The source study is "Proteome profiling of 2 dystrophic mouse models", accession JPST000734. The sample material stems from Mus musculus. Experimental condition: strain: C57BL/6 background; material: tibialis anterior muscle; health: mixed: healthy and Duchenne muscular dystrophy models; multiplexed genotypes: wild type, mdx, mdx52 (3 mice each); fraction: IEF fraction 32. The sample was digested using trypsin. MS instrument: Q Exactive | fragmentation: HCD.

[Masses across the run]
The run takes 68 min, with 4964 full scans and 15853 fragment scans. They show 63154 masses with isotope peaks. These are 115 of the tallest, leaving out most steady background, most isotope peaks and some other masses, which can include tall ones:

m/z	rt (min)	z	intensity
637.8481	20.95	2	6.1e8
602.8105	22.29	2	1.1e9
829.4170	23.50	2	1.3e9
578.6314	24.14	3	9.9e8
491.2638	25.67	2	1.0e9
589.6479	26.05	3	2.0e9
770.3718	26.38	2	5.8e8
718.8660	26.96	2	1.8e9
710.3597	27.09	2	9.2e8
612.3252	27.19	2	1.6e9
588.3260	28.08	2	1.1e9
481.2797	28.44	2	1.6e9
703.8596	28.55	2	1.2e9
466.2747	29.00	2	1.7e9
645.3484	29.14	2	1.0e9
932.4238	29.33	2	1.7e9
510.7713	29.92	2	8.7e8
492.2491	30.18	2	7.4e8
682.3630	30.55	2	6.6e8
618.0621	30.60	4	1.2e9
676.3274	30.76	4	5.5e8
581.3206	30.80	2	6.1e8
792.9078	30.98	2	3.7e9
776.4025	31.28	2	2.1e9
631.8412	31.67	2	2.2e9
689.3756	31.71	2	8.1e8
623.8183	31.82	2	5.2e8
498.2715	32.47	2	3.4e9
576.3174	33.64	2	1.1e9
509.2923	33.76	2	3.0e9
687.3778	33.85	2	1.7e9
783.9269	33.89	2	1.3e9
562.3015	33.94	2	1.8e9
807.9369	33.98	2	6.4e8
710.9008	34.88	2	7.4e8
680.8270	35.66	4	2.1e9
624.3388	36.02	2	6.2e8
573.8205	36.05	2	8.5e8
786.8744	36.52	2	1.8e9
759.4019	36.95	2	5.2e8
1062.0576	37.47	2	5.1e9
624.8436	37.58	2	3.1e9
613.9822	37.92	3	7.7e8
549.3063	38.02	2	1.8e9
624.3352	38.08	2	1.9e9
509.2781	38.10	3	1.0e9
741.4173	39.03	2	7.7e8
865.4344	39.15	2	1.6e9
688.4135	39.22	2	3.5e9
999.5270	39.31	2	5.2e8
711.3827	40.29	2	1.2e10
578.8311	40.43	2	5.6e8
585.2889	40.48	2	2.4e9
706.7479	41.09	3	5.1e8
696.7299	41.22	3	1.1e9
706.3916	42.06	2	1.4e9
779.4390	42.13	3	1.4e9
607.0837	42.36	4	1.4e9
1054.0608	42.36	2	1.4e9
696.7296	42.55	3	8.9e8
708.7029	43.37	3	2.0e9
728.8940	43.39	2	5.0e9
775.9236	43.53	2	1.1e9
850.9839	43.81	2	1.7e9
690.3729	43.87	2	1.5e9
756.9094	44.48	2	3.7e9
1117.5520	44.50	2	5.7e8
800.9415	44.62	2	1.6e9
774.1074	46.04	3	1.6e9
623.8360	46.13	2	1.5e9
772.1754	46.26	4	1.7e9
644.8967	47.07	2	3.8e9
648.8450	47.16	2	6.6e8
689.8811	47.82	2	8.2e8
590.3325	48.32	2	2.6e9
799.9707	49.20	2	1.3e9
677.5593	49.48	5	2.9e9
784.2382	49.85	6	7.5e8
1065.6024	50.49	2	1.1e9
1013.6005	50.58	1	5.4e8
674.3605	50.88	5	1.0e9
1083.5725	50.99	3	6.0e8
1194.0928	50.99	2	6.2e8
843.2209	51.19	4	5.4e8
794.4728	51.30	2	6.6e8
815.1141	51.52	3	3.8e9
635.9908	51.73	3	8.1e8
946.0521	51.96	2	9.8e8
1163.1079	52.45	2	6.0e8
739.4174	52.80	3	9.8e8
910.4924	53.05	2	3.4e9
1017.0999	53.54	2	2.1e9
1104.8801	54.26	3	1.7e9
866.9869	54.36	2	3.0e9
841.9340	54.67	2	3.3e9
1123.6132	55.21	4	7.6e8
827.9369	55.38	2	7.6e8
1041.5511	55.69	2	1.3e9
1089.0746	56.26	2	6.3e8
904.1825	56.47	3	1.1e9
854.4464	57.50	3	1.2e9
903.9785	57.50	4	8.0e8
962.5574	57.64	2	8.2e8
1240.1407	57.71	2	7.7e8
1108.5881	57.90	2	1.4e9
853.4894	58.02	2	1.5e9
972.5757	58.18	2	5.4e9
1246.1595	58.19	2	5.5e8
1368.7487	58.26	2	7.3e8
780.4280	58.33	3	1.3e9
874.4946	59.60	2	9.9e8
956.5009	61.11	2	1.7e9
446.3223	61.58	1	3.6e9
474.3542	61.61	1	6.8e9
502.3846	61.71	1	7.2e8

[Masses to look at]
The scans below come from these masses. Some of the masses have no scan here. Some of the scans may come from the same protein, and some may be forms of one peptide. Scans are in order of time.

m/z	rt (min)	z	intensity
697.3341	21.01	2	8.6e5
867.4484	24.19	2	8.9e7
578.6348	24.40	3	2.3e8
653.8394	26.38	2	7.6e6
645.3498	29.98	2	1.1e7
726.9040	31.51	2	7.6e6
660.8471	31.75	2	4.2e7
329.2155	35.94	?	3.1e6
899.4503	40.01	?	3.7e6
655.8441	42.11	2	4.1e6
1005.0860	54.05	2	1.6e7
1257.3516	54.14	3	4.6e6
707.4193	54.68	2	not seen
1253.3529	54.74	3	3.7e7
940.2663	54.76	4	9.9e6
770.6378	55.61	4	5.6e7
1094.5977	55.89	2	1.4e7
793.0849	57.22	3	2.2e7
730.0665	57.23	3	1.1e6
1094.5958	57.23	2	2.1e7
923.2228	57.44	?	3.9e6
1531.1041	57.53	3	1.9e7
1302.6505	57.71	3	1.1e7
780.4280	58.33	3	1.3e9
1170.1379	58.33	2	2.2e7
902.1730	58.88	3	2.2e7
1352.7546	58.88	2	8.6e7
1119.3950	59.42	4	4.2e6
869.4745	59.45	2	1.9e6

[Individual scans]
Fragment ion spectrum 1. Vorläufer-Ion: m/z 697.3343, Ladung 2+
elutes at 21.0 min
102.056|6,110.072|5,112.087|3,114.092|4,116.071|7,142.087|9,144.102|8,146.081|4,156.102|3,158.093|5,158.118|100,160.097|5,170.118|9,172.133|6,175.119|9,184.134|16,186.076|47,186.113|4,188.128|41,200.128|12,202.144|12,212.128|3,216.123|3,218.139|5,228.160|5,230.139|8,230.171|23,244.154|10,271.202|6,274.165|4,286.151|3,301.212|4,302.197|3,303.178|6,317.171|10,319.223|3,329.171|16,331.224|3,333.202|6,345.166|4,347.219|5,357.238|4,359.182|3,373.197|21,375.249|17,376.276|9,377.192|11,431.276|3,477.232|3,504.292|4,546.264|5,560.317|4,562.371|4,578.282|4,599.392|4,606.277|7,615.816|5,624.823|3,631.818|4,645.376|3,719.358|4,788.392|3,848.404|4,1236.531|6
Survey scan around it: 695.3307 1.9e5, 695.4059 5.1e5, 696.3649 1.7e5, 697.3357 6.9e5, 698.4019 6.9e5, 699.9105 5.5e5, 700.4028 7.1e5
Top hit: (tmt)-SC(cam)EIENEAGR (medium)
Source protein: Titin (Ttn, A2ASS6), if the peptide is right
Marked peaks:
102.056 → imm E
112.087 → imm R-NH3
158.093 → y1-NH3
175.119 → y1
230.171 → intact tag
286.151 → y3-NH3
303.178 → y3
477.232 → b2
546.264 → y5
578.282 → a3
606.277 → b3
719.358 → b4
788.392 → y7
848.404 → b5

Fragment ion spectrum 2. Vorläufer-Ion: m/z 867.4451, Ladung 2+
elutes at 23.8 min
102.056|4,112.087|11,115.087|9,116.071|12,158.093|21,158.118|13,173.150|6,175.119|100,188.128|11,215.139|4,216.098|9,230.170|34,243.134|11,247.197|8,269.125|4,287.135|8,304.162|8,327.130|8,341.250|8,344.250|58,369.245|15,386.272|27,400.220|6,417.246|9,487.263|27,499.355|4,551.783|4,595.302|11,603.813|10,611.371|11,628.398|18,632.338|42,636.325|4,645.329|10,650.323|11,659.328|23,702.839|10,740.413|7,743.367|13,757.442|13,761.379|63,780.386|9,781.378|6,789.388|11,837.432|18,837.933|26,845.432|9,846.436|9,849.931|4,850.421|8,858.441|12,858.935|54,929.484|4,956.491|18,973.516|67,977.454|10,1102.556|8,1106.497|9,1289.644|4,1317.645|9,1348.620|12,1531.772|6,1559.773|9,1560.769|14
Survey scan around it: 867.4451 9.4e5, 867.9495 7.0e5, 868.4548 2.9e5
Top hit: (tmt)-RLEETDESQLER (high)
Source protein: Titin (Ttn, A2ASS6)
Marked peaks:
102.056 → imm E
112.087 → imm R-NH3
158.093 → y1-NH3
175.119 → y1
215.139 → int LE-CO
216.098 → int SQ
230.170 → intact tag
243.134 → int LE
287.135 → y2-NH3
304.162 → y2
386.272 → b1
400.220 → y3-NH3
417.246 → y3
487.263 → b6 2+
499.355 → b2
551.783 → b7 2+
595.302 → b8 2+
611.371 → b3-NH3
628.398 → b3
632.338 → y5
650.323 → b9-H2O 2+
659.328 → b9 2+
740.413 → b4-NH3
743.367 → y6-H2O
757.442 → b4
761.379 → y6
780.386 → b11 2+
858.441 → precursor-H2O 2+
858.935 → precursor-NH3 2+
956.491 → b6-NH3
973.516 → b6
977.454 → y8
1102.556 → b7
1106.497 → y9
1317.645 → b9
1348.620 → y11
1531.772 → a11
1559.773 → b11
1560.769 → b11 isotope

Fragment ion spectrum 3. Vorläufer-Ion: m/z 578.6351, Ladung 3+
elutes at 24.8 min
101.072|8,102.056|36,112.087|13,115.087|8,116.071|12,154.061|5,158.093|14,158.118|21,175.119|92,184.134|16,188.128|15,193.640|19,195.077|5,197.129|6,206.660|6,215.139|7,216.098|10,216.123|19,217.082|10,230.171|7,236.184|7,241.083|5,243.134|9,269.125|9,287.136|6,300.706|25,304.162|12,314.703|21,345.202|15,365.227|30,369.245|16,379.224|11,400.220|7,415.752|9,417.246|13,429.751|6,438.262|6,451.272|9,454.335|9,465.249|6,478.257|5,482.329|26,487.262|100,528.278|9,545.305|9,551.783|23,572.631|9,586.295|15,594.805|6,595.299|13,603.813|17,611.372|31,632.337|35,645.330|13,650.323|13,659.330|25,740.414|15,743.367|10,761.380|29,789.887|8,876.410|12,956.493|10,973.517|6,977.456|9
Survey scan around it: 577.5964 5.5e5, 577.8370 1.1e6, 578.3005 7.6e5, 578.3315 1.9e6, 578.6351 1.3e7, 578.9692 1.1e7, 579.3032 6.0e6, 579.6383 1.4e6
The same neutral mass as scan 2, in a different charge state. Shared peaks include that scan's b8 2+, b9 2+, y1, y2, y3, y5, y6 and y8.
Top hit: (tmt)-RLEETDESQLER (high)
Source protein: Titin (Ttn, A2ASS6)
Marked peaks:
101.072 → imm Q
102.056 → imm E
112.087 → imm R-NH3
158.093 → y1-NH3
175.119 → y1
193.640 → b1 2+
215.139 → int LE-CO
216.098 → int SQ
217.082 → int TD
230.171 → intact tag
243.134 → int LE
287.136 → y2-NH3
304.162 → y2
314.703 → b3 2+
379.224 → b4 2+
400.220 → y3-NH3
417.246 → y3
429.751 → b5 2+
478.257 → b6-H2O 2+
482.329 → b2-NH3
487.262 → b6 2+
528.278 → y4-NH3
545.305 → y4
551.783 → b7 2+
572.631 → precursor-H2O 3+
586.295 → b8-H2O 2+
595.299 → b8 2+
611.372 → b3-NH3
632.337 → y5
650.323 → b9-H2O 2+
659.330 → b9 2+
740.414 → b4-NH3
743.367 → y6-H2O
761.380 → y6
876.410 → y7
956.493 → b6-NH3
973.517 → b6
977.456 → y8

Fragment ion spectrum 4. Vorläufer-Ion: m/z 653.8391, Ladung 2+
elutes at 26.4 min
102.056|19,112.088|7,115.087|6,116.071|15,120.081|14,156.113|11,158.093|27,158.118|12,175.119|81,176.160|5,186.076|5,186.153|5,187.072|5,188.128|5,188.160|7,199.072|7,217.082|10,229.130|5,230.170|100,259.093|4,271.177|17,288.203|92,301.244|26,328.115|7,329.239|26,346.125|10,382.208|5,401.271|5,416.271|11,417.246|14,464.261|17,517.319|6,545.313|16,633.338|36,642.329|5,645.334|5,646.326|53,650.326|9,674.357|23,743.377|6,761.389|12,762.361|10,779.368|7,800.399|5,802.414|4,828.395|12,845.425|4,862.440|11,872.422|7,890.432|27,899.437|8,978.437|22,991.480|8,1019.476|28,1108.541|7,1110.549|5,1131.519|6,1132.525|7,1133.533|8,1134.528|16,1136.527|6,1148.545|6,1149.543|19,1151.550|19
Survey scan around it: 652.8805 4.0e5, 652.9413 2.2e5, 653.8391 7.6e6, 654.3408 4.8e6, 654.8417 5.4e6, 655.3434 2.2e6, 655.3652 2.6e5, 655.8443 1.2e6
Top hit: (tmt)-VSEESEELR (high)
Source protein: Titin (Ttn, A2ASS6)
Marked peaks:
102.056 → imm E
112.088 → imm R-NH3
158.093 → y1-NH3
175.119 → y1
199.072 → int SE-H2O
217.082 → int SE
230.170 → intact tag
259.093 → int EE
271.177 → y2-NH3
288.203 → y2
301.244 → a1
328.115 → int SEE-H2O
329.239 → b1
346.125 → int SEE
416.271 → b2
417.246 → y3
517.319 → a3
545.313 → b3
674.357 → b4
743.377 → b5-H2O
761.389 → b5
762.361 → y6
862.440 → a6
872.422 → b6-H2O
890.432 → b6
978.437 → y8
991.480 → a7
1019.476 → b7

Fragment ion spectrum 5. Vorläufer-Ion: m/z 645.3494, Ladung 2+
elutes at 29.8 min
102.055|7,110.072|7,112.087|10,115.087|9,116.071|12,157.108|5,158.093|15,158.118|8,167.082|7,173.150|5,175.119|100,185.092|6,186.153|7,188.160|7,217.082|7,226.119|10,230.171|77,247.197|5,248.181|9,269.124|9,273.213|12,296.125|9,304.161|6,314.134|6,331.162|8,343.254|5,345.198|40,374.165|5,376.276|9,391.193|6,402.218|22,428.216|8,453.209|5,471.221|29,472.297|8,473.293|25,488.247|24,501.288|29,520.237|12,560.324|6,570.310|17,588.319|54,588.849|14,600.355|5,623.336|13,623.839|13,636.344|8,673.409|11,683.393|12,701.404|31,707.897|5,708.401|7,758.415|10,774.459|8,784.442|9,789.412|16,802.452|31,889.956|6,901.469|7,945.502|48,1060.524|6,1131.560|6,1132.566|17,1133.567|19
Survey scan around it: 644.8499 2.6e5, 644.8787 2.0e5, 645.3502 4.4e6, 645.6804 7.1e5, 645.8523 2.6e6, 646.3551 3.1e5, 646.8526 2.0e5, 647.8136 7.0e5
Top hit: (tmt)-DGVSITPSER (high)
Source protein: Titin (Ttn, A2ASS6)
Marked peaks:
102.055 → imm E
112.087 → imm R-NH3
157.108 → y1-H2O
158.093 → y1-NH3
167.082 → int PS-H2O
175.119 → y1
185.092 → int PS
217.082 → int SE
230.171 → intact tag
296.125 → int PSE-H2O
304.161 → y2
314.134 → int PSE
345.198 → b1
374.165 → y3-NH3
391.193 → y3
402.218 → b2
471.221 → y4-NH3
473.293 → a3
488.247 → y4
501.288 → b3
560.324 → a4
570.310 → b4-H2O
588.319 → b4
636.344 → precursor-H2O 2+
673.409 → a5
683.393 → b5-H2O
701.404 → b5
774.459 → a6
784.442 → b6-H2O
789.412 → y7
802.452 → b6
945.502 → y9

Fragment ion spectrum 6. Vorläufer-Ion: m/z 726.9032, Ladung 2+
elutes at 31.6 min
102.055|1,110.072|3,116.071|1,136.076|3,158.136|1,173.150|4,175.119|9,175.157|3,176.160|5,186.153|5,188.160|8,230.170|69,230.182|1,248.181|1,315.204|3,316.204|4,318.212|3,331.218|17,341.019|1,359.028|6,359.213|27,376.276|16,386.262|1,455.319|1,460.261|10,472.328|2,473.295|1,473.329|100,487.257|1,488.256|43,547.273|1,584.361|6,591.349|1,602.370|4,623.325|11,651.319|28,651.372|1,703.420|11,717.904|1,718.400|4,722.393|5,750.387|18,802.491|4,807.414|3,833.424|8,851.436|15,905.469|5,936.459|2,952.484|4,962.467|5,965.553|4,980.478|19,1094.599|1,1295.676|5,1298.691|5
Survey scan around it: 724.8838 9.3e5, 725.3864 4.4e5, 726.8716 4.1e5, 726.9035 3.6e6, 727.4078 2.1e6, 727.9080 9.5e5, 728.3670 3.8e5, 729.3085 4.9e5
Top hit: (tmt)-EEYVTEPK(tmt) (high)
Source protein: Titin (Ttn, A2ASS6)
Marked peaks:
102.055 → imm E
136.076 → imm Y
230.170 → intact tag
331.218 → a1
359.213 → b1
376.276 → y1
455.319 → y2-H2O
460.261 → a2
473.329 → y2
488.256 → b2
584.361 → y3-H2O
602.370 → y3
623.325 → a3
651.319 → b3
703.420 → y4
717.904 → precursor-H2O 2+
722.393 → a4
750.387 → b4
802.491 → y5
833.424 → b5-H2O
851.436 → b5
952.484 → a6
962.467 → b6-H2O
965.553 → y6
980.478 → b6
1094.599 → y7

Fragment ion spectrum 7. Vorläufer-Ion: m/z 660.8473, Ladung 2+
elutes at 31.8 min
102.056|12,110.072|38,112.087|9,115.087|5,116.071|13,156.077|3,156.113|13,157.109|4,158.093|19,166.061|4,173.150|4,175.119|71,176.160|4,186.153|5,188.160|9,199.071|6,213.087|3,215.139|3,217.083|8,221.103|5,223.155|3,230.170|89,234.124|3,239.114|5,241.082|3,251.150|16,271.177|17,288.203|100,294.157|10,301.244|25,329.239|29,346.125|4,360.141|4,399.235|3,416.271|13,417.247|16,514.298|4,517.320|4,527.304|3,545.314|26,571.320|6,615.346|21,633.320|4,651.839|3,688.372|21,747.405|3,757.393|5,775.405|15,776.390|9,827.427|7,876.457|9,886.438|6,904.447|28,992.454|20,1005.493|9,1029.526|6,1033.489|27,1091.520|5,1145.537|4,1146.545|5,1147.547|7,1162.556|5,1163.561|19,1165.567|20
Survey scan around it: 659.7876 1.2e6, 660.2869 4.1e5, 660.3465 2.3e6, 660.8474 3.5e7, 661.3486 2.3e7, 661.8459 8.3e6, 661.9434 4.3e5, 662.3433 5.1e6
Compared with scan 4, the neutral mass is about 14.02 Da heavier. The peaks in common include scan 4's b1, b2, b3, y1, y2 and y3. Shifted by that mass: that scan's b4 to 688.372, b5 to 775.405, b6 to 904.447, b7 to 1033.489, y8 to 992.454.
Top hit: (tmt)-VSEE(me)SEELR (fairly high)
Source protein: Titin (Ttn, A2ASS6)
Marked peaks:
102.056 → imm E
112.087 → imm R-NH3
157.109 → y1-H2O
158.093 → y1-NH3
175.119 → y1
199.071 → int SE-H2O
217.083 → int SE
230.170 → intact tag
271.177 → y2-NH3
288.203 → y2
301.244 → a1
329.239 → b1
346.125 → int SEE
360.141 → int SEE(me)
399.235 → y3-H2O
416.271 → b2
417.247 → y3
517.320 → a3
527.304 → b3-H2O
545.314 → b3
633.320 → y5
651.839 → precursor-H2O 2+
688.372 → b4
747.405 → a5
757.393 → b5-H2O
775.405 → b5
876.457 → a6
886.438 → b6-H2O
904.447 → b6
992.454 → y8
1005.493 → a7
1033.489 → b7

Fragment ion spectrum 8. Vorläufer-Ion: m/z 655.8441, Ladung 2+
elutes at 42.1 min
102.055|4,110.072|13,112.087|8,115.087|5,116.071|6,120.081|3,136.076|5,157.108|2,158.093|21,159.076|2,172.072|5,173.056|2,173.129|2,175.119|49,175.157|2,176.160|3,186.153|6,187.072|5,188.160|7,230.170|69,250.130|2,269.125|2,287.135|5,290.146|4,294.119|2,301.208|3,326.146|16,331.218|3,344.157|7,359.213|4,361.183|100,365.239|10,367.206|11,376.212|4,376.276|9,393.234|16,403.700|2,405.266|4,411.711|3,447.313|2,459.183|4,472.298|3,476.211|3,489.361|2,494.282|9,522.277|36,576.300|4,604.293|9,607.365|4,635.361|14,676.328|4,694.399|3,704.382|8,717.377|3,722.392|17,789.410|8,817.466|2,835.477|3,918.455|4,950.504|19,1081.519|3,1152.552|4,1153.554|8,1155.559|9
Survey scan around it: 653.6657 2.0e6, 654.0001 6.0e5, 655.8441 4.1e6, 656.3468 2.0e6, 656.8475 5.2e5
Top hit: unidentified

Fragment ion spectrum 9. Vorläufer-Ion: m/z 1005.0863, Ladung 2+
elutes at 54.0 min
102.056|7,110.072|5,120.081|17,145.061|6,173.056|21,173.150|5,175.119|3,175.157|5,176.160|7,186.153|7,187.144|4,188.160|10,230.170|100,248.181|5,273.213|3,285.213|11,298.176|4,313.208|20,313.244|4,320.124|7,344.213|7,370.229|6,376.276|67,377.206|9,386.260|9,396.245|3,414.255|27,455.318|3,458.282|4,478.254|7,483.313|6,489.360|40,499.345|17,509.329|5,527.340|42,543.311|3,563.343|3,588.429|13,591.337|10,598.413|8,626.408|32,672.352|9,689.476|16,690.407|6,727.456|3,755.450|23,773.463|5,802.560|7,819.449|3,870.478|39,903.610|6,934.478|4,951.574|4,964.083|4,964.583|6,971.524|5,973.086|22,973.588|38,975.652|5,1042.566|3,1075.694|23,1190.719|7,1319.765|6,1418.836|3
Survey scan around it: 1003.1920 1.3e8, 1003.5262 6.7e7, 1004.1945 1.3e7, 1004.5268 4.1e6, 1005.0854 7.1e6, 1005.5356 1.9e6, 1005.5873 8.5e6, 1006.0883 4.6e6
Top hit: (tmt)-M(ox)TLVEN(deam)TATLTVLK(tmt) (high)
Source protein: Titin (Ttn, A2ASS6)
Marked peaks:
102.056 → imm E
230.170 → intact tag
376.276 → y1
377.206 → b1
414.255 → b2-CH4SO
478.254 → b2
489.360 → y2
527.340 → b3-CH4SO
563.343 → a3
588.429 → y3
591.337 → b3
626.408 → b4-CH4SO
689.476 → y4
690.407 → b4
755.450 → b5-CH4SO
802.560 → y5
819.449 → b5
870.478 → b6-CH4SO
903.610 → y6
934.478 → b6
971.524 → b7-CH4SO
973.086 → precursor-CH4SO 2+
973.588 → precursor-CH4SO 2+ isotope
1042.566 → b8-CH4SO
1075.694 → y8
1190.719 → y9
1319.765 → y10
1418.836 → y11

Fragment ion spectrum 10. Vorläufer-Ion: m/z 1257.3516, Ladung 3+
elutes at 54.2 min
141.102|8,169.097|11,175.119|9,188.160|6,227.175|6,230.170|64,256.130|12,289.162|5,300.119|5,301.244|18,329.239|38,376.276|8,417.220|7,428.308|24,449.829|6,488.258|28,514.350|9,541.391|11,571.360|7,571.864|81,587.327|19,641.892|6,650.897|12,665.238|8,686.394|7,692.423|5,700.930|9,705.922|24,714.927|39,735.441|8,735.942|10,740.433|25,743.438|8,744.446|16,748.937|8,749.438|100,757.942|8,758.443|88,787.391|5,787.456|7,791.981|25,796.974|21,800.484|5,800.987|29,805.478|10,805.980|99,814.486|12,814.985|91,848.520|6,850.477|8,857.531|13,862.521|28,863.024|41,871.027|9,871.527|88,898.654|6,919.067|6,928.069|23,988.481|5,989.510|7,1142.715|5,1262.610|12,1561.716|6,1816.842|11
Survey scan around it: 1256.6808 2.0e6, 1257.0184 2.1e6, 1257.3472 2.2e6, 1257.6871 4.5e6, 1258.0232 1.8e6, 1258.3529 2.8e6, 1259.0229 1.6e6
Top hit: (tmt)-VVIK(tmt)EDGTQSLIIVPASPSDSGEW(ox)TVVAQNR (medium)
Source protein: Titin (Ttn, A2ASS6), if the peptide is right
Marked peaks:
141.102 → int PA-CO
169.097 → int PA
175.119 → y1
227.175 → int LI
230.170 → intact tag
256.130 → int PAS
289.162 → y2
300.119 → int PSD
301.244 → a1
329.239 → b1
417.220 → y3
428.308 → b2
449.829 → b4 2+
488.258 → y4
514.350 → b5 2+
541.391 → b3
571.864 → b6 2+
587.327 → y5
641.892 → b8-H2O 2+
650.897 → b8 2+
686.394 → y6
705.922 → b9-H2O 2+
714.927 → b9 2+
749.438 → b10-H2O 2+
758.443 → b10 2+
805.980 → b11-H2O 2+
814.985 → b11 2+
862.521 → b12-H2O 2+
863.024 → b12-H2O 2+ isotope
871.527 → b12 2+
898.654 → b4
919.067 → b13-H2O 2+
928.069 → b13 2+
989.510 → y8
1142.715 → b6
1262.610 → y11
1561.716 → y14
1816.842 → y17

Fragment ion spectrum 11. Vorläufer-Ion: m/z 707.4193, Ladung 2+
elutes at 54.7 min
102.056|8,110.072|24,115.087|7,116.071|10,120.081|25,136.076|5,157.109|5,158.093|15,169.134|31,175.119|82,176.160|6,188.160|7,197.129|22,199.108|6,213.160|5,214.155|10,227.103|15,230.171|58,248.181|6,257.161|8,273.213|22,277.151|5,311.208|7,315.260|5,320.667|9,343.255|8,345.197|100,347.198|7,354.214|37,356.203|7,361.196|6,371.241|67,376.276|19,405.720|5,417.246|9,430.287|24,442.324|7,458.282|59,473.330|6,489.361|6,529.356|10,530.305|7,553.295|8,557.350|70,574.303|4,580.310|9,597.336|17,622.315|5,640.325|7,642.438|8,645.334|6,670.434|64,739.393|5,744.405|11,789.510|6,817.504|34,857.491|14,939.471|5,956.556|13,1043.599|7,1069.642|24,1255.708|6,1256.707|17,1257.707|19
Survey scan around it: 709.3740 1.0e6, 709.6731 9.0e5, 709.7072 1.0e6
Top hit: (tmt)-DIVLFPEPVR (high)
Source protein: Titin (Ttn, A2ASS6)
Marked peaks:
102.056 → imm E
120.081 → imm F
157.109 → y1-H2O
158.093 → y1-NH3
169.134 → int PV-CO
175.119 → y1
197.129 → int PV
199.108 → int PE-CO
213.160 → int IV
227.103 → int PE
230.171 → intact tag
257.161 → y2-NH3
345.197 → b1
354.214 → y3-NH3
371.241 → y3
430.287 → a2
458.282 → b2
529.356 → a3
557.350 → b3
580.310 → y5-NH3
597.336 → y5
642.438 → a4
670.434 → b4
744.405 → y6
789.510 → a5
817.504 → b5
857.491 → y7
956.556 → y8
1043.599 → b7
1069.642 → y9

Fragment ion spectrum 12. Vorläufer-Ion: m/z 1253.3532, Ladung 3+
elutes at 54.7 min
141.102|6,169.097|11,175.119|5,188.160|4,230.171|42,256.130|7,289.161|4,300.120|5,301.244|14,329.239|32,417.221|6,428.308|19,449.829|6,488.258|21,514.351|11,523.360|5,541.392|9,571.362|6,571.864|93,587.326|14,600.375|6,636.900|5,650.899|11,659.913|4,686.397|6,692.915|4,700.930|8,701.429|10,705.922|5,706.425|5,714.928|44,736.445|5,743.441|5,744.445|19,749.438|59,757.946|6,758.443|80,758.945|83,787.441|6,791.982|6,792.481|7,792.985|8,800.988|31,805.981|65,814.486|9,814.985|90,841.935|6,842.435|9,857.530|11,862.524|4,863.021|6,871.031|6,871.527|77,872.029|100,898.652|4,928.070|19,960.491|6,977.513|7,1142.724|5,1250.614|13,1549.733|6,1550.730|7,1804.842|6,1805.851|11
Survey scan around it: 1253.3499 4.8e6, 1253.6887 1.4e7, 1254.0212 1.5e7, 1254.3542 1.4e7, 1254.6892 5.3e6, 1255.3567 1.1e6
Top hit: (tmt)-VVIK(tmt)EDGTQSLIIVPASPSDSGEW(kyn)TVVAQNR (fairly high)
Source protein: Titin (Ttn, A2ASS6)
Marked peaks:
141.102 → int PA-CO
169.097 → int PA
175.119 → y1
230.171 → intact tag
256.130 → int PAS
289.161 → y2
300.120 → int PSD
301.244 → a1
329.239 → b1
417.221 → y3
428.308 → b2
449.829 → b4 2+
488.258 → y4
514.351 → b5 2+
541.392 → b3
571.864 → b6 2+
587.326 → y5
600.375 → b7 2+
650.899 → b8 2+
686.397 → y6
705.922 → b9-H2O 2+
706.425 → b9-H2O 2+ isotope
714.928 → b9 2+
749.438 → b10-H2O 2+
758.443 → b10 2+
758.945 → b10 2+ isotope
787.441 → y7
805.981 → b11-H2O 2+
814.985 → b11 2+
862.524 → b12-H2O 2+
863.021 → b12-NH3 2+
871.527 → b12 2+
872.029 → b12 2+ isotope
898.652 → b4
928.070 → b13 2+
960.491 → y8-NH3
977.513 → y8
1142.724 → b6
1250.614 → y11
1549.733 → y14
1550.730 → y14 isotope
1804.842 → y17
1805.851 → y17 isotope

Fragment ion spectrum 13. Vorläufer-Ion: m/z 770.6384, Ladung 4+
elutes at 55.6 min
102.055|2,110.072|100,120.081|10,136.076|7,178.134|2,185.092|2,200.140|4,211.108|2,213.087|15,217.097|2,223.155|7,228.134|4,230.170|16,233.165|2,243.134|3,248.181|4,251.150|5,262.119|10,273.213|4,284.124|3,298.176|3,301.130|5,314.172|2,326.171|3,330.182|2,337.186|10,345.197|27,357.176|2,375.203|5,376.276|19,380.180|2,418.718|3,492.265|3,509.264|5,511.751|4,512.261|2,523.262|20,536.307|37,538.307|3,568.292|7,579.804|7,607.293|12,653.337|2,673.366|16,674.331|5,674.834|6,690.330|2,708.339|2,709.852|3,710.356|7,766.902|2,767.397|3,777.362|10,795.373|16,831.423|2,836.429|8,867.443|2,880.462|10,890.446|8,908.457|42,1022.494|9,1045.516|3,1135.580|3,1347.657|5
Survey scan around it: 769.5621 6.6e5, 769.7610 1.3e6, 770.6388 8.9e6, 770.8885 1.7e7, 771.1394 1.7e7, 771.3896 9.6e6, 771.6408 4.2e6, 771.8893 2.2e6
Top hit: (tmt)-N(deam)FDTSLHIFNLEAPDIGEYHC(cam)K(tmt) (high)
Source protein: Titin (Ttn, A2ASS6)
Marked peaks:
102.055 → imm E
110.072 → imm H
120.081 → imm F
136.076 → imm Y
185.092 → int PD-CO
200.140 → int NL-CO
213.087 → int PD
223.155 → int LH-CO
228.134 → int NL
230.170 → intact tag
243.134 → int LE
251.150 → int LH
262.119 → int FN
284.124 → int APD
301.130 → int YH
314.172 → int LEA
326.171 → int PDI
337.186 → y3 2+
345.197 → b1
357.176 → int NLE
375.203 → int IFN
376.276 → y1
418.718 → y4 2+
492.265 → b2
511.751 → y6 2+
512.261 → int HIFN
523.262 → b7 2+
536.307 → y2
568.292 → y7 2+
579.804 → b8 2+
607.293 → b3
653.337 → b9 2+
673.366 → y3
674.331 → y9 2+
674.834 → y9 2+ isotope
690.330 → b4-H2O
708.339 → b4
709.852 → y10 2+
710.356 → b10 2+
766.902 → b11 2+
767.397 → b11 2+ isotope
777.362 → b5-H2O
795.373 → b5
831.423 → b12 2+
836.429 → y4
880.462 → a6
890.446 → b6-H2O
908.457 → b6
1022.494 → y6
1045.516 → b7
1135.580 → y7
1347.657 → y9

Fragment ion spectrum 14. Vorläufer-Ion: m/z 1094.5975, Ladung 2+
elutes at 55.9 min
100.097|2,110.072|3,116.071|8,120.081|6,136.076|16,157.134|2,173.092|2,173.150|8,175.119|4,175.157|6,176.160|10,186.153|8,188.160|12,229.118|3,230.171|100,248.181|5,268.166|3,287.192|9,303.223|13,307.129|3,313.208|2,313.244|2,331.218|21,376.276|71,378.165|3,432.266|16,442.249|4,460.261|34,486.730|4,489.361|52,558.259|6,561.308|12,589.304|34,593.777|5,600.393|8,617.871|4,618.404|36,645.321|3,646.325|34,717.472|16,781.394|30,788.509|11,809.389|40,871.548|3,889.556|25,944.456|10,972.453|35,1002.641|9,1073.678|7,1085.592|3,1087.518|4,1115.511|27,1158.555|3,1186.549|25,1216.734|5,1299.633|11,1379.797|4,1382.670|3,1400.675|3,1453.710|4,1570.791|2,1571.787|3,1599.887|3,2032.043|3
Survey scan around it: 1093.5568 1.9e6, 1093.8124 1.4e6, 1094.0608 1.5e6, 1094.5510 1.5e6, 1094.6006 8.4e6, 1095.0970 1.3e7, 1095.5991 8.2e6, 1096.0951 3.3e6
Top hit: (tmt)-TEEGYYE(me)AITAVELK(tmt) (fairly high)
Source protein: Titin (Ttn, A2ASS6)
Marked peaks:
136.076 → imm Y
173.092 → int TA
229.118 → int VE
230.171 → intact tag
303.223 → a1
307.129 → int YE(me)
331.218 → b1
376.276 → y1
378.165 → int YE(me)A
432.266 → a2
442.249 → b2-H2O
460.261 → b2
489.361 → y2
561.308 → a3
589.304 → b3
600.393 → y3-H2O
618.404 → y3
646.325 → b4
717.472 → y4
781.394 → a5
788.509 → y5
809.389 → b5
871.548 → y6-H2O
889.556 → y6
944.456 → a6
972.453 → b6
1002.641 → y7
1073.678 → y8
1085.592 → precursor-H2O 2+
1087.518 → a7
1115.511 → b7
1158.555 → a8
1186.549 → b8
1216.734 → y9
1299.633 → b9
1379.797 → y10
1382.670 → b10-H2O
1400.675 → b10
1453.710 → b11-H2O
1570.791 → b12
1571.787 → b12 isotope
1599.887 → y12

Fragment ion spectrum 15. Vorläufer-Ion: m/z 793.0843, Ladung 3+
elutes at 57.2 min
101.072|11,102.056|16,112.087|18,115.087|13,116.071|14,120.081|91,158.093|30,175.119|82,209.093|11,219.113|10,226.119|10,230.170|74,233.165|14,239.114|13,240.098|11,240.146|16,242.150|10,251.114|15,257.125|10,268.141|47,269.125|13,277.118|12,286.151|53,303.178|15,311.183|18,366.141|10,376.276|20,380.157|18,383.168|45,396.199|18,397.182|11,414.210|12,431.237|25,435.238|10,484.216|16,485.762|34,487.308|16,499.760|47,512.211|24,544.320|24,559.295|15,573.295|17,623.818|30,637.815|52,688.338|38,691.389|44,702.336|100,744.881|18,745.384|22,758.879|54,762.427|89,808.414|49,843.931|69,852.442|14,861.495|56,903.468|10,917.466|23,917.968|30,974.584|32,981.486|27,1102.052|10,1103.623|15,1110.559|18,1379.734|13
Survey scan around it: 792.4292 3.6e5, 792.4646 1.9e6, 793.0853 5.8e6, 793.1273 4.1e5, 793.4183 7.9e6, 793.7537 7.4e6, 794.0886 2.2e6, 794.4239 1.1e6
Top hit: (tmt)-DEK(tmt)EFEELVAFIQQR with a potassium ion in place of a proton (+37.956 Da); the site is not settled (fairly high)
Source protein: Titin (Ttn, A2ASS6)
Marked peaks:
101.072 → imm Q
102.056 → imm E
112.087 → imm R-NH3
120.081 → imm F
158.093 → y1-NH3
175.119 → y1
219.113 → int AF
230.170 → intact tag
242.150 → int IQ
257.125 → int QQ
277.118 → int EF
286.151 → y2-NH3
303.178 → y2
414.210 → y3-NH3
431.237 → y3
435.238 → b3 2+
487.308 → int EK(tmt)
499.760 → b4 2+
544.320 → y4
573.295 → b5 2+
637.815 → b6 2+
691.389 → y5
702.336 → b7 2+
758.879 → b8 2+
762.427 → y6
808.414 → b9 2+
843.931 → b10 2+
852.442 → b3-NH3
861.495 → y7
917.466 → b11 2+
917.968 → b11 2+ isotope
974.584 → y8
981.486 → b4-NH3
1102.052 → b14 2+
1103.623 → y9
1379.734 → y11

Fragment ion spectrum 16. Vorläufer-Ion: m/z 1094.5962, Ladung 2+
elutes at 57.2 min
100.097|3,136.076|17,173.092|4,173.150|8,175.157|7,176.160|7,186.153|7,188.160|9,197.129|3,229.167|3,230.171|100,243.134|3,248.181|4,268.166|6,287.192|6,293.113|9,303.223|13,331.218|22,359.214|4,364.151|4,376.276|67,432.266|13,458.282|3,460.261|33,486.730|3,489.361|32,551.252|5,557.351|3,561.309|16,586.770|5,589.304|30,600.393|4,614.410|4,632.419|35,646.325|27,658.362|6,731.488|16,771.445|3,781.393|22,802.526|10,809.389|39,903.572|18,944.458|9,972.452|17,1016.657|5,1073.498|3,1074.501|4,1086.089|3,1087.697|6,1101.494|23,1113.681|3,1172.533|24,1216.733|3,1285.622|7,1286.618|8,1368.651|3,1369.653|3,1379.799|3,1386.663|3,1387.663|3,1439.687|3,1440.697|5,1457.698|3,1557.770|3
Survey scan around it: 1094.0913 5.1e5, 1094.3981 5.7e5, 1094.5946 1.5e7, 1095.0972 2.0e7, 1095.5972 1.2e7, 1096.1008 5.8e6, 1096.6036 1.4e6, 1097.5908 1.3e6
Same precursor as scan 14. A modification may sit on another residue here, which would move the fragments between the two sites. Shared peaks include that scan's b3, b4, b5, b6, y1, y2, y9 and y10.
Top hit: (tmt)-TEEGYYEAITAVE(me)LK(tmt) (fairly high)
Source protein: Titin (Ttn, A2ASS6)
Marked peaks:
136.076 → imm Y
173.092 → int TA
230.171 → intact tag
243.134 → int VE(me)
293.113 → int YE
303.223 → a1
331.218 → b1
364.151 → int YEA
376.276 → y1
432.266 → a2
460.261 → b2
489.361 → y2
561.309 → a3
589.304 → b3
614.410 → y3-H2O
632.419 → y3
646.325 → b4
731.488 → y4
781.393 → a5
802.526 → y5
809.389 → b5
903.572 → y6
944.458 → a6
972.452 → b6
1016.657 → y7
1073.498 → a7
1074.501 → a7 isotope
1086.089 → precursor-NH3 2+
1087.697 → y8
1101.494 → b7
1172.533 → b8
1216.733 → y9
1285.622 → b9
1286.618 → b9 isotope
1368.651 → b10-H2O
1369.653 → b10-H2O isotope
1379.799 → y10
1386.663 → b10
1387.663 → b10 isotope
1439.687 → b11-H2O
1440.697 → b11-H2O isotope
1457.698 → b11

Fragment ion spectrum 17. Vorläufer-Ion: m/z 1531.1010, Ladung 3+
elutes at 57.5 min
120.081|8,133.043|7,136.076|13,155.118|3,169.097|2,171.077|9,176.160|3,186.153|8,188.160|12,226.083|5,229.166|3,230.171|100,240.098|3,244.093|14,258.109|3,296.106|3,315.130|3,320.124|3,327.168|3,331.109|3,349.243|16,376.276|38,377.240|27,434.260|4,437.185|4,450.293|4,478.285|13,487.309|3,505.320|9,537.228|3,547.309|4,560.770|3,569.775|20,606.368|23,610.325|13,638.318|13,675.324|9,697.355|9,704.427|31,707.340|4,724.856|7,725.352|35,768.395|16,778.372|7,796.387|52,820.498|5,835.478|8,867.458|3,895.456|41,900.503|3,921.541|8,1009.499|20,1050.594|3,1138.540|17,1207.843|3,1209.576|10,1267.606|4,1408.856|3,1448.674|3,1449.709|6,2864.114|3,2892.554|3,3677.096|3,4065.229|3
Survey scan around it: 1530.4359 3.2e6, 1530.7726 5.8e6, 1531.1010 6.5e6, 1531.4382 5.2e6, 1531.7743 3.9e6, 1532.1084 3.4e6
Top hit: (tmt)-FTC(cam)SAVNEAGTVSTSC(cam)YLAVQVSEEFDK(tmt)ETTLTEK(tmt) with an M+2 precursor (low); or (tmt)-FTC(cam)SAVNEAGTVSTSC(cam)YLAVQ(deam)VSEEFDK(tmt)ETTLTEK(tmt) with an M+1 precursor (low)
The 1 Da shift has two readings: isotope or deamidation.
Source protein: Titin (Ttn, A2ASS6)
Marked peaks, taking the likeliest candidate:
120.081 → imm F
133.043 → imm C(cam)
136.076 → imm Y
226.083 → int NE-H2O
230.171 → intact tag
240.098 → int EAG-H2O
244.093 → int NE
258.109 → int EAG
315.130 → int NEA
349.243 → a1
376.276 → y1
377.240 → b1
437.185 → int C(cam)YL
450.293 → a2
478.285 → b2
487.309 → y2-H2O
505.320 → y2
606.368 → y3
610.325 → a3
638.318 → b3
697.355 → a4
704.427 → y8 2+
707.340 → b4-H2O
725.352 → b4
768.395 → a5
778.372 → b5-H2O
796.387 → b5
820.498 → y5
835.478 → y10 2+
867.458 → a6
895.456 → b6
921.541 → y6
1009.499 → b7
1050.594 → y7
1138.540 → b8
1209.576 → b9

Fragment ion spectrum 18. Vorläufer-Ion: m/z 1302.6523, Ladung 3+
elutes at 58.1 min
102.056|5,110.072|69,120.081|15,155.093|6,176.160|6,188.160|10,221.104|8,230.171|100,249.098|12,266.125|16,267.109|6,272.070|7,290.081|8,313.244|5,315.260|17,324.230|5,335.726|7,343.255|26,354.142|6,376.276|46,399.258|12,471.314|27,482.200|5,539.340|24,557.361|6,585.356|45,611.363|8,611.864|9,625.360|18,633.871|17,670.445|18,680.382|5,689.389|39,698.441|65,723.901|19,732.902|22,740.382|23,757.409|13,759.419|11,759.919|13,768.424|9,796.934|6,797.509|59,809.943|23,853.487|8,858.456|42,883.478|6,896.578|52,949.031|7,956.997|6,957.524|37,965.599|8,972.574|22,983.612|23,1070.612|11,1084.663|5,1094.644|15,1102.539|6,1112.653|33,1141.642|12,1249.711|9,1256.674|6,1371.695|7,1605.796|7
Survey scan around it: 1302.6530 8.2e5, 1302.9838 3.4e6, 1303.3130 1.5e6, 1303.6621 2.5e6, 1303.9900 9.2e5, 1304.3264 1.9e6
Top hit: (tmt)-IQNIVVSEHQSATFEC(cam)EVSFDDAIVTW(diox)YK(tmt) (fairly high)
Source protein: Titin (Ttn, A2ASS6)
Marked peaks:
102.056 → imm E
110.072 → imm H
120.081 → imm F
230.171 → intact tag
249.098 → int EH-H2O
266.125 → int HQ
267.109 → int EH
272.070 → int EC(cam)-H2O
290.081 → int EC(cam)
315.260 → a1
343.255 → b1
354.142 → int SEH
376.276 → y1
399.258 → int IVVS
471.314 → b2
482.200 → int SEHQ
539.340 → y2
557.361 → a3
585.356 → b3
625.360 → b9 2+
670.445 → a4
680.382 → b10-H2O 2+
689.389 → b10 2+
698.441 → b4
723.901 → b11-H2O 2+
732.902 → b11 2+
740.382 → y3-NH3
757.409 → y3
759.419 → b12-H2O 2+
759.919 → b12-H2O 2+ isotope
768.424 → b12 2+
797.509 → b5
809.943 → b13-H2O 2+
858.456 → y4
883.478 → b14-H2O 2+
896.578 → b6
956.997 → b15 2+
957.524 → y5
965.599 → b7-H2O
983.612 → b7
1070.612 → y6
1084.663 → a8
1094.644 → b8-H2O
1112.653 → b8
1141.642 → y7
1249.711 → b9
1256.674 → y8
1371.695 → y9
1605.796 → y11

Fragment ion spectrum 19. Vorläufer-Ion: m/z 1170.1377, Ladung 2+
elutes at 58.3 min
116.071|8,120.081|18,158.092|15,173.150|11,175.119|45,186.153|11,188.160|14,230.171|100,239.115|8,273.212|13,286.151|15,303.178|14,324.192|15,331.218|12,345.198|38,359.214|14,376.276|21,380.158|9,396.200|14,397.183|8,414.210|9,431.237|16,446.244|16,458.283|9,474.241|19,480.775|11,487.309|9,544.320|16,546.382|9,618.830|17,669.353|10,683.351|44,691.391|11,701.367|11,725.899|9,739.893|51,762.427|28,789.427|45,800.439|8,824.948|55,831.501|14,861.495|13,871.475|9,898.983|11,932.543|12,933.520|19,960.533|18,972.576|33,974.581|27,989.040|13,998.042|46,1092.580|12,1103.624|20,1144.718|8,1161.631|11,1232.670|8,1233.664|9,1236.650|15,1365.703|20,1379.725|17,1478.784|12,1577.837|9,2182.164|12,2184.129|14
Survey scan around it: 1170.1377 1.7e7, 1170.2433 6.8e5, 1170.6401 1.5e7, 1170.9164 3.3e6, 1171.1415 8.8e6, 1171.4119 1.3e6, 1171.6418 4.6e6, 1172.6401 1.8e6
Relative to scan 15, this peptide measures about 37.97 Da lighter. The peaks in common include scan 15's y3, y4, y5, y6, y7, y8, y9 and y11. Shifted by that mass, divided by the ion's charge: that scan's b7 2+ to 683.351, b8 2+ to 739.893, b9 2+ to 789.427, b10 2+ to 824.948.
Top hit: (tmt)-DEK(tmt)EFEELVAFIQQR (high)
Source protein: Titin (Ttn, A2ASS6)
Marked peaks:
120.081 → imm F
158.092 → y1-NH3
175.119 → y1
230.171 → intact tag
286.151 → y2-NH3
303.178 → y2
345.198 → b1
414.210 → y3-NH3
431.237 → y3
446.244 → a2
474.241 → b2
487.309 → int EK(tmt)
544.320 → y4
683.351 → b7 2+
691.391 → y5
739.893 → b8 2+
762.427 → y6
789.427 → b9 2+
824.948 → b10 2+
831.501 → b3
861.495 → y7
932.543 → a4
933.520 → y13 2+
960.533 → b4
974.581 → y8
989.040 → y14-H2O 2+
998.042 → y14 2+
1103.624 → y9
1161.631 → precursor-NH3 2+
1232.670 → y10
1233.664 → y10 isotope
1236.650 → b6
1365.703 → b7
1379.725 → y11
1478.784 → b8
1577.837 → b9

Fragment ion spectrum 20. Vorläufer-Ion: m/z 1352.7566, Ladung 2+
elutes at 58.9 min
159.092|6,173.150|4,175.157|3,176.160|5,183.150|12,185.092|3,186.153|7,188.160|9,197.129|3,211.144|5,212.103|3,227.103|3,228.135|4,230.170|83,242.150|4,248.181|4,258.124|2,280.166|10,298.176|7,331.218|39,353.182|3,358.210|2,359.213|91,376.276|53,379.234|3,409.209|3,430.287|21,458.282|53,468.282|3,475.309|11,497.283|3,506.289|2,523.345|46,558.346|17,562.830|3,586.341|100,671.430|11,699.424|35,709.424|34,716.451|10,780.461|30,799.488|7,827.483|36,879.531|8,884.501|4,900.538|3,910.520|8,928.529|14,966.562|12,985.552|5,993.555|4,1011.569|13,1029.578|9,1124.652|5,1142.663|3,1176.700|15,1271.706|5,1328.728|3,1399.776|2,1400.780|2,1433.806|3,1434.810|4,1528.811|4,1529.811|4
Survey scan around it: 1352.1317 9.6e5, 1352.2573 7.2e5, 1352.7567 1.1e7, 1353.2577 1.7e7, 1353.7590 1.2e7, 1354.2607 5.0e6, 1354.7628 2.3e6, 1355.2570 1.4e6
Top hit: (tmt)-EVQLQTTIEGAEPISVAWFK(tmt) (high)
Source protein: Titin (Ttn, A2ASS6)
Marked peaks:
159.092 → imm W
183.150 → int PI-CO
211.144 → int PI
227.103 → int EP
228.135 → int VQ
230.170 → intact tag
242.150 → int QL
258.124 → int AW
280.166 → int PIS-H2O
298.176 → int PIS
331.218 → a1
359.213 → b1
376.276 → y1
430.287 → a2
458.282 → b2
468.282 → int PISVA
523.345 → y2
558.346 → a3
586.341 → b3
671.430 → a4
699.424 → b4
709.424 → y3
780.461 → y4
799.488 → a5
827.483 → b5
879.531 → y5
900.538 → a6
910.520 → b6-H2O
928.529 → b6
966.562 → y6
1011.569 → b7-H2O
1029.578 → b7
1124.652 → b8-H2O
1142.663 → b8
1176.700 → y8
1271.706 → b9
1328.728 → b10
1399.776 → b11
1400.780 → b11 isotope
1433.806 → y11
1434.810 → y11 isotope
1528.811 → b12
1529.811 → b12 isotope

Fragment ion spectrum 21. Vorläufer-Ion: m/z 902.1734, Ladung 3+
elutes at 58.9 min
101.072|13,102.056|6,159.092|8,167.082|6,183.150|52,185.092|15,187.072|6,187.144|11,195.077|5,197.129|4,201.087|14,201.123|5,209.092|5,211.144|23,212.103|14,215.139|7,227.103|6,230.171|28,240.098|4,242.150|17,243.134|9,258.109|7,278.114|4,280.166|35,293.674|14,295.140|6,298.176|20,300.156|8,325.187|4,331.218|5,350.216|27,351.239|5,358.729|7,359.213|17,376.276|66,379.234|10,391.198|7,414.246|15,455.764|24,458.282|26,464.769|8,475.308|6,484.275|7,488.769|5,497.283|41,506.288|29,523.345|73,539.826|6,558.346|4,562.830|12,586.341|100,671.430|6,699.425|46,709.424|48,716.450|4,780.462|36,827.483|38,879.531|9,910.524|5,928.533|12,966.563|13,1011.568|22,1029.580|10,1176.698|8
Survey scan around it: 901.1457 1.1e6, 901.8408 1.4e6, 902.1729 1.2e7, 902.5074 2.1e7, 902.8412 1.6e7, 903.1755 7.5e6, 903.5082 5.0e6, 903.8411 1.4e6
The same neutral mass as scan 20, at another charge and at about the same time. The peaks in common include that scan's b7, y1, y2, y3, y4, y5, y6 and y8.
Top hit: (tmt)-EVQLQTTIEGAEPISVAWFK(tmt) (high)
Source protein: Titin (Ttn, A2ASS6)
Marked peaks:
101.072 → imm Q
102.056 → imm E
159.092 → imm W
183.150 → int PI-CO
187.072 → int EG
187.144 → int TI-CO
197.129 → int TI-H2O
201.087 → int AE
201.123 → int IS
209.092 → int EP-H2O
211.144 → int PI
215.139 → int TI
227.103 → int EP
230.171 → intact tag
240.098 → int EGA-H2O
242.150 → int QL
243.134 → int IE
258.109 → int EGA
280.166 → int PIS-H2O
298.176 → int PIS
300.156 → int IEG
331.218 → a1
359.213 → b1
376.276 → y1
458.282 → b2
523.345 → y2
558.346 → a3
586.341 → b3
671.430 → a4
699.425 → b4
709.424 → y3
780.462 → y4
827.483 → b5
879.531 → y5
910.524 → b6-H2O
928.533 → b6
966.563 → y6
1011.568 → b7-H2O
1029.580 → b7
1176.698 → y8

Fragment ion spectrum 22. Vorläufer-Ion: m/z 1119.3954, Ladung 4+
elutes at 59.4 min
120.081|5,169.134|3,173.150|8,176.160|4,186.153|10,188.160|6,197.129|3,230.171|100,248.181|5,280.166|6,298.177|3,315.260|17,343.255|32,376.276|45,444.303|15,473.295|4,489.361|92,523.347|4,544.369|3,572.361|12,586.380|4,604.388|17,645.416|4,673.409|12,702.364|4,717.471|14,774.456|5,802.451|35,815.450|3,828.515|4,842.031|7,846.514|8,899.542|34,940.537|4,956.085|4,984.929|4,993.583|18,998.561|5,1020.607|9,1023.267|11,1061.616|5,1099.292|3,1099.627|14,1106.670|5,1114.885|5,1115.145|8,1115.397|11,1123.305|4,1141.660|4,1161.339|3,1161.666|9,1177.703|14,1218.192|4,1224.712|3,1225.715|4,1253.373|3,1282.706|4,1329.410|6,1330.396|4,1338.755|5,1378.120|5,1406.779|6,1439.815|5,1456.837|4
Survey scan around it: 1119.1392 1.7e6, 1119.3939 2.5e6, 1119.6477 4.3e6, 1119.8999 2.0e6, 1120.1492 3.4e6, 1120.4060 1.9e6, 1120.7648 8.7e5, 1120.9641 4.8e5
Top hit: (tmt)-LTQTEPVTLIK(tmt)DIENQTVLK(tmt)DNDAIFEIDIK(tmt) with an M+1 precursor (high)
Source protein: Titin (Ttn, A2ASS6)
Marked peaks:
120.081 → imm F
169.134 → int PV-CO
197.129 → int PV
230.171 → intact tag
280.166 → int PVT-H2O
298.177 → int PVT
315.260 → a1
343.255 → b1
376.276 → y1
444.303 → b2
473.295 → int K(tmt)D
489.361 → y2
544.369 → a3
572.361 → b3
586.380 → y3-H2O
604.388 → y3
645.416 → a4
673.409 → b4
702.364 → int K(tmt)DND
717.471 → y4
774.456 → a5
802.451 → b5
842.031 → b11 2+
846.514 → y5
899.542 → b12 2+
956.085 → b13 2+
984.929 → b20 3+
993.583 → y6
1020.607 → b14 2+
1023.267 → b21 3+
1099.627 → b8
1106.670 → y7
1114.885 → precursor-NH3 4+
1115.145 → precursor-NH3 4+ isotope
1115.397 → precursor-NH3 4+ 2nd isotope
1123.305 → b24 3+
1141.660 → b16 2+
1177.703 → y8
1224.712 → y26 3+
1338.755 → y19 2+
1406.779 → y10

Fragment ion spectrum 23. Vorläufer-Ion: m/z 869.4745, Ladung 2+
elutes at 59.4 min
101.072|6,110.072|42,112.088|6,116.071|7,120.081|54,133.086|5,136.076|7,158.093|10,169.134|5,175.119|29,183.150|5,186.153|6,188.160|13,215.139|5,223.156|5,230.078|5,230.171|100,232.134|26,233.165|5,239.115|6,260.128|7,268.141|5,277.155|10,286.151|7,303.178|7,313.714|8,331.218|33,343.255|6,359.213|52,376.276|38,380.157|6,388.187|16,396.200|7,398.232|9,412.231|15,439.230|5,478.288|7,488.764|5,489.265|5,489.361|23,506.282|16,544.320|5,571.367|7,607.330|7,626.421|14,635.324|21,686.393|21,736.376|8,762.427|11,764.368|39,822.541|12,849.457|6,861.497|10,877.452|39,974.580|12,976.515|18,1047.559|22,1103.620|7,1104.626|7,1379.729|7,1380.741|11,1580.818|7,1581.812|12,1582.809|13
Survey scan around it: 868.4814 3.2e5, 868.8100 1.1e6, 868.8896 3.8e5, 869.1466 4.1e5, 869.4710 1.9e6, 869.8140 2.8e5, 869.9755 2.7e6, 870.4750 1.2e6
Relative to scan 19, the neutral mass is about 601.33 Da lighter. The peaks in common include scan 19's y1, y2, y4, y6, y7, y8, y9 and y11. Moved by the same mass: scan 19's b4 to 359.213 (b1 here), b6 to 635.324 (b3 here), b7 to 764.368 (b4 here), b8 to 877.452 (b5 here), b9 to 976.515 (b6 here).
Top hit: (tmt)-EFEELVAFIQQR (high)
Source protein: Titin (Ttn, A2ASS6)
Marked peaks:
101.072 → imm Q
112.088 → imm R-NH3
120.081 → imm F
158.093 → y1-NH3
175.119 → y1
230.171 → intact tag
286.151 → y2-NH3
303.178 → y2
331.218 → a1
359.213 → b1
478.288 → a2
506.282 → b2
544.320 → y4
607.330 → a3
635.324 → b3
736.376 → a4
762.427 → y6
764.368 → b4
849.457 → a5
861.497 → y7
877.452 → b5
974.580 → y8
976.515 → b6
1047.559 → b7
1103.620 → y9
1104.626 → y9 isotope
1379.729 → y11
1380.741 → y11 isotope

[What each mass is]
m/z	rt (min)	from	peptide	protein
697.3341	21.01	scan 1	(tmt)-SC(cam)EIENEAGR (uncertain)	Ttn, if the peptide is right
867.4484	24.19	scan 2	(tmt)-RLEETDESQLER	Ttn
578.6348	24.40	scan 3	(tmt)-RLEETDESQLER	Ttn
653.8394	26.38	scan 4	(tmt)-VSEESEELR	Ttn
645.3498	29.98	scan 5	(tmt)-DGVSITPSER	Ttn
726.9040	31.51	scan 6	(tmt)-EEYVTEPK(tmt)	Ttn
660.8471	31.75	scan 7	(tmt)-VSEE(me)SEELR	Ttn
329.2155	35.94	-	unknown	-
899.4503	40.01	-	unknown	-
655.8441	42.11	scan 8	unknown	-
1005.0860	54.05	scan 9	(tmt)-M(ox)TLVEN(deam)TATLTVLK(tmt)	Ttn
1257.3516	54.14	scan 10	(tmt)-VVIK(tmt)EDGTQSLIIVPASPSDSGEW(ox)TVVAQNR (uncertain)	Ttn, if the peptide is right
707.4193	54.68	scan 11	(tmt)-DIVLFPEPVR	Ttn
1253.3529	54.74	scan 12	(tmt)-VVIK(tmt)EDGTQSLIIVPASPSDSGEW(kyn)TVVAQNR	Ttn
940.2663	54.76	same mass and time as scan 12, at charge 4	(tmt)-VVIK(tmt)EDGTQSLIIVPASPSDSGEW(kyn)TVVAQNR	Ttn
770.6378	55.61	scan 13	(tmt)-N(deam)FDTSLHIFNLEAPDIGEYHC(cam)K(tmt)	Ttn
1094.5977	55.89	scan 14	(tmt)-TEEGYYE(me)AITAVELK(tmt)	Ttn
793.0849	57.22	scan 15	(tmt)-DEK(tmt)EFEELVAFIQQR + a potassium ion in place of a proton (+37.956 Da) (site open)	Ttn
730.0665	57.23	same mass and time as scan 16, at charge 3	(tmt)-TEEGYYEAITAVE(me)LK(tmt)	Ttn
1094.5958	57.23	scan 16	(tmt)-TEEGYYEAITAVE(me)LK(tmt)	Ttn
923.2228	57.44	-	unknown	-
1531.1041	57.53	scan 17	(tmt)-FTC(cam)SAVNEAGTVSTSC(cam)YLAVQVSEEFDK(tmt)ETTLTEK(tmt) with an M+2 precursor (uncertain)	Ttn
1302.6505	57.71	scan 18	(tmt)-IQNIVVSEHQSATFEC(cam)EVSFDDAIVTW(diox)YK(tmt)	Ttn
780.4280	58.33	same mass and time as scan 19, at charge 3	(tmt)-DEK(tmt)EFEELVAFIQQR	Ttn
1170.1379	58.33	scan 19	(tmt)-DEK(tmt)EFEELVAFIQQR	Ttn
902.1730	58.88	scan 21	(tmt)-EVQLQTTIEGAEPISVAWFK(tmt)	Ttn
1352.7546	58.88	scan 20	(tmt)-EVQLQTTIEGAEPISVAWFK(tmt)	Ttn
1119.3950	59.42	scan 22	(tmt)-LTQTEPVTLIK(tmt)DIENQTVLK(tmt)DNDAIFEIDIK(tmt) with an M+1 precursor	Ttn
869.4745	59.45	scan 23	(tmt)-EFEELVAFIQQR	Ttn

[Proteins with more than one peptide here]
- Scans 2, 3, 4, 5, 6, 7, 9, 11, 12, 13, 14, 15, 16, 17, 18, 19, 20, 21, 22 and 23: 15 peptides of Titin (Ttn, A2ASS6). These scans cover residues 1016-1050, 1448-1459, 1511-1541, 1848-1857, 1996-2004, 2011-2025, 6910-6919, 7398-7419, 8148-8161, 8396-8415, 9523-9568, 9728-9756 and 10657-10664 of its 35213 residues. Scans 1 and 10 may belong here too.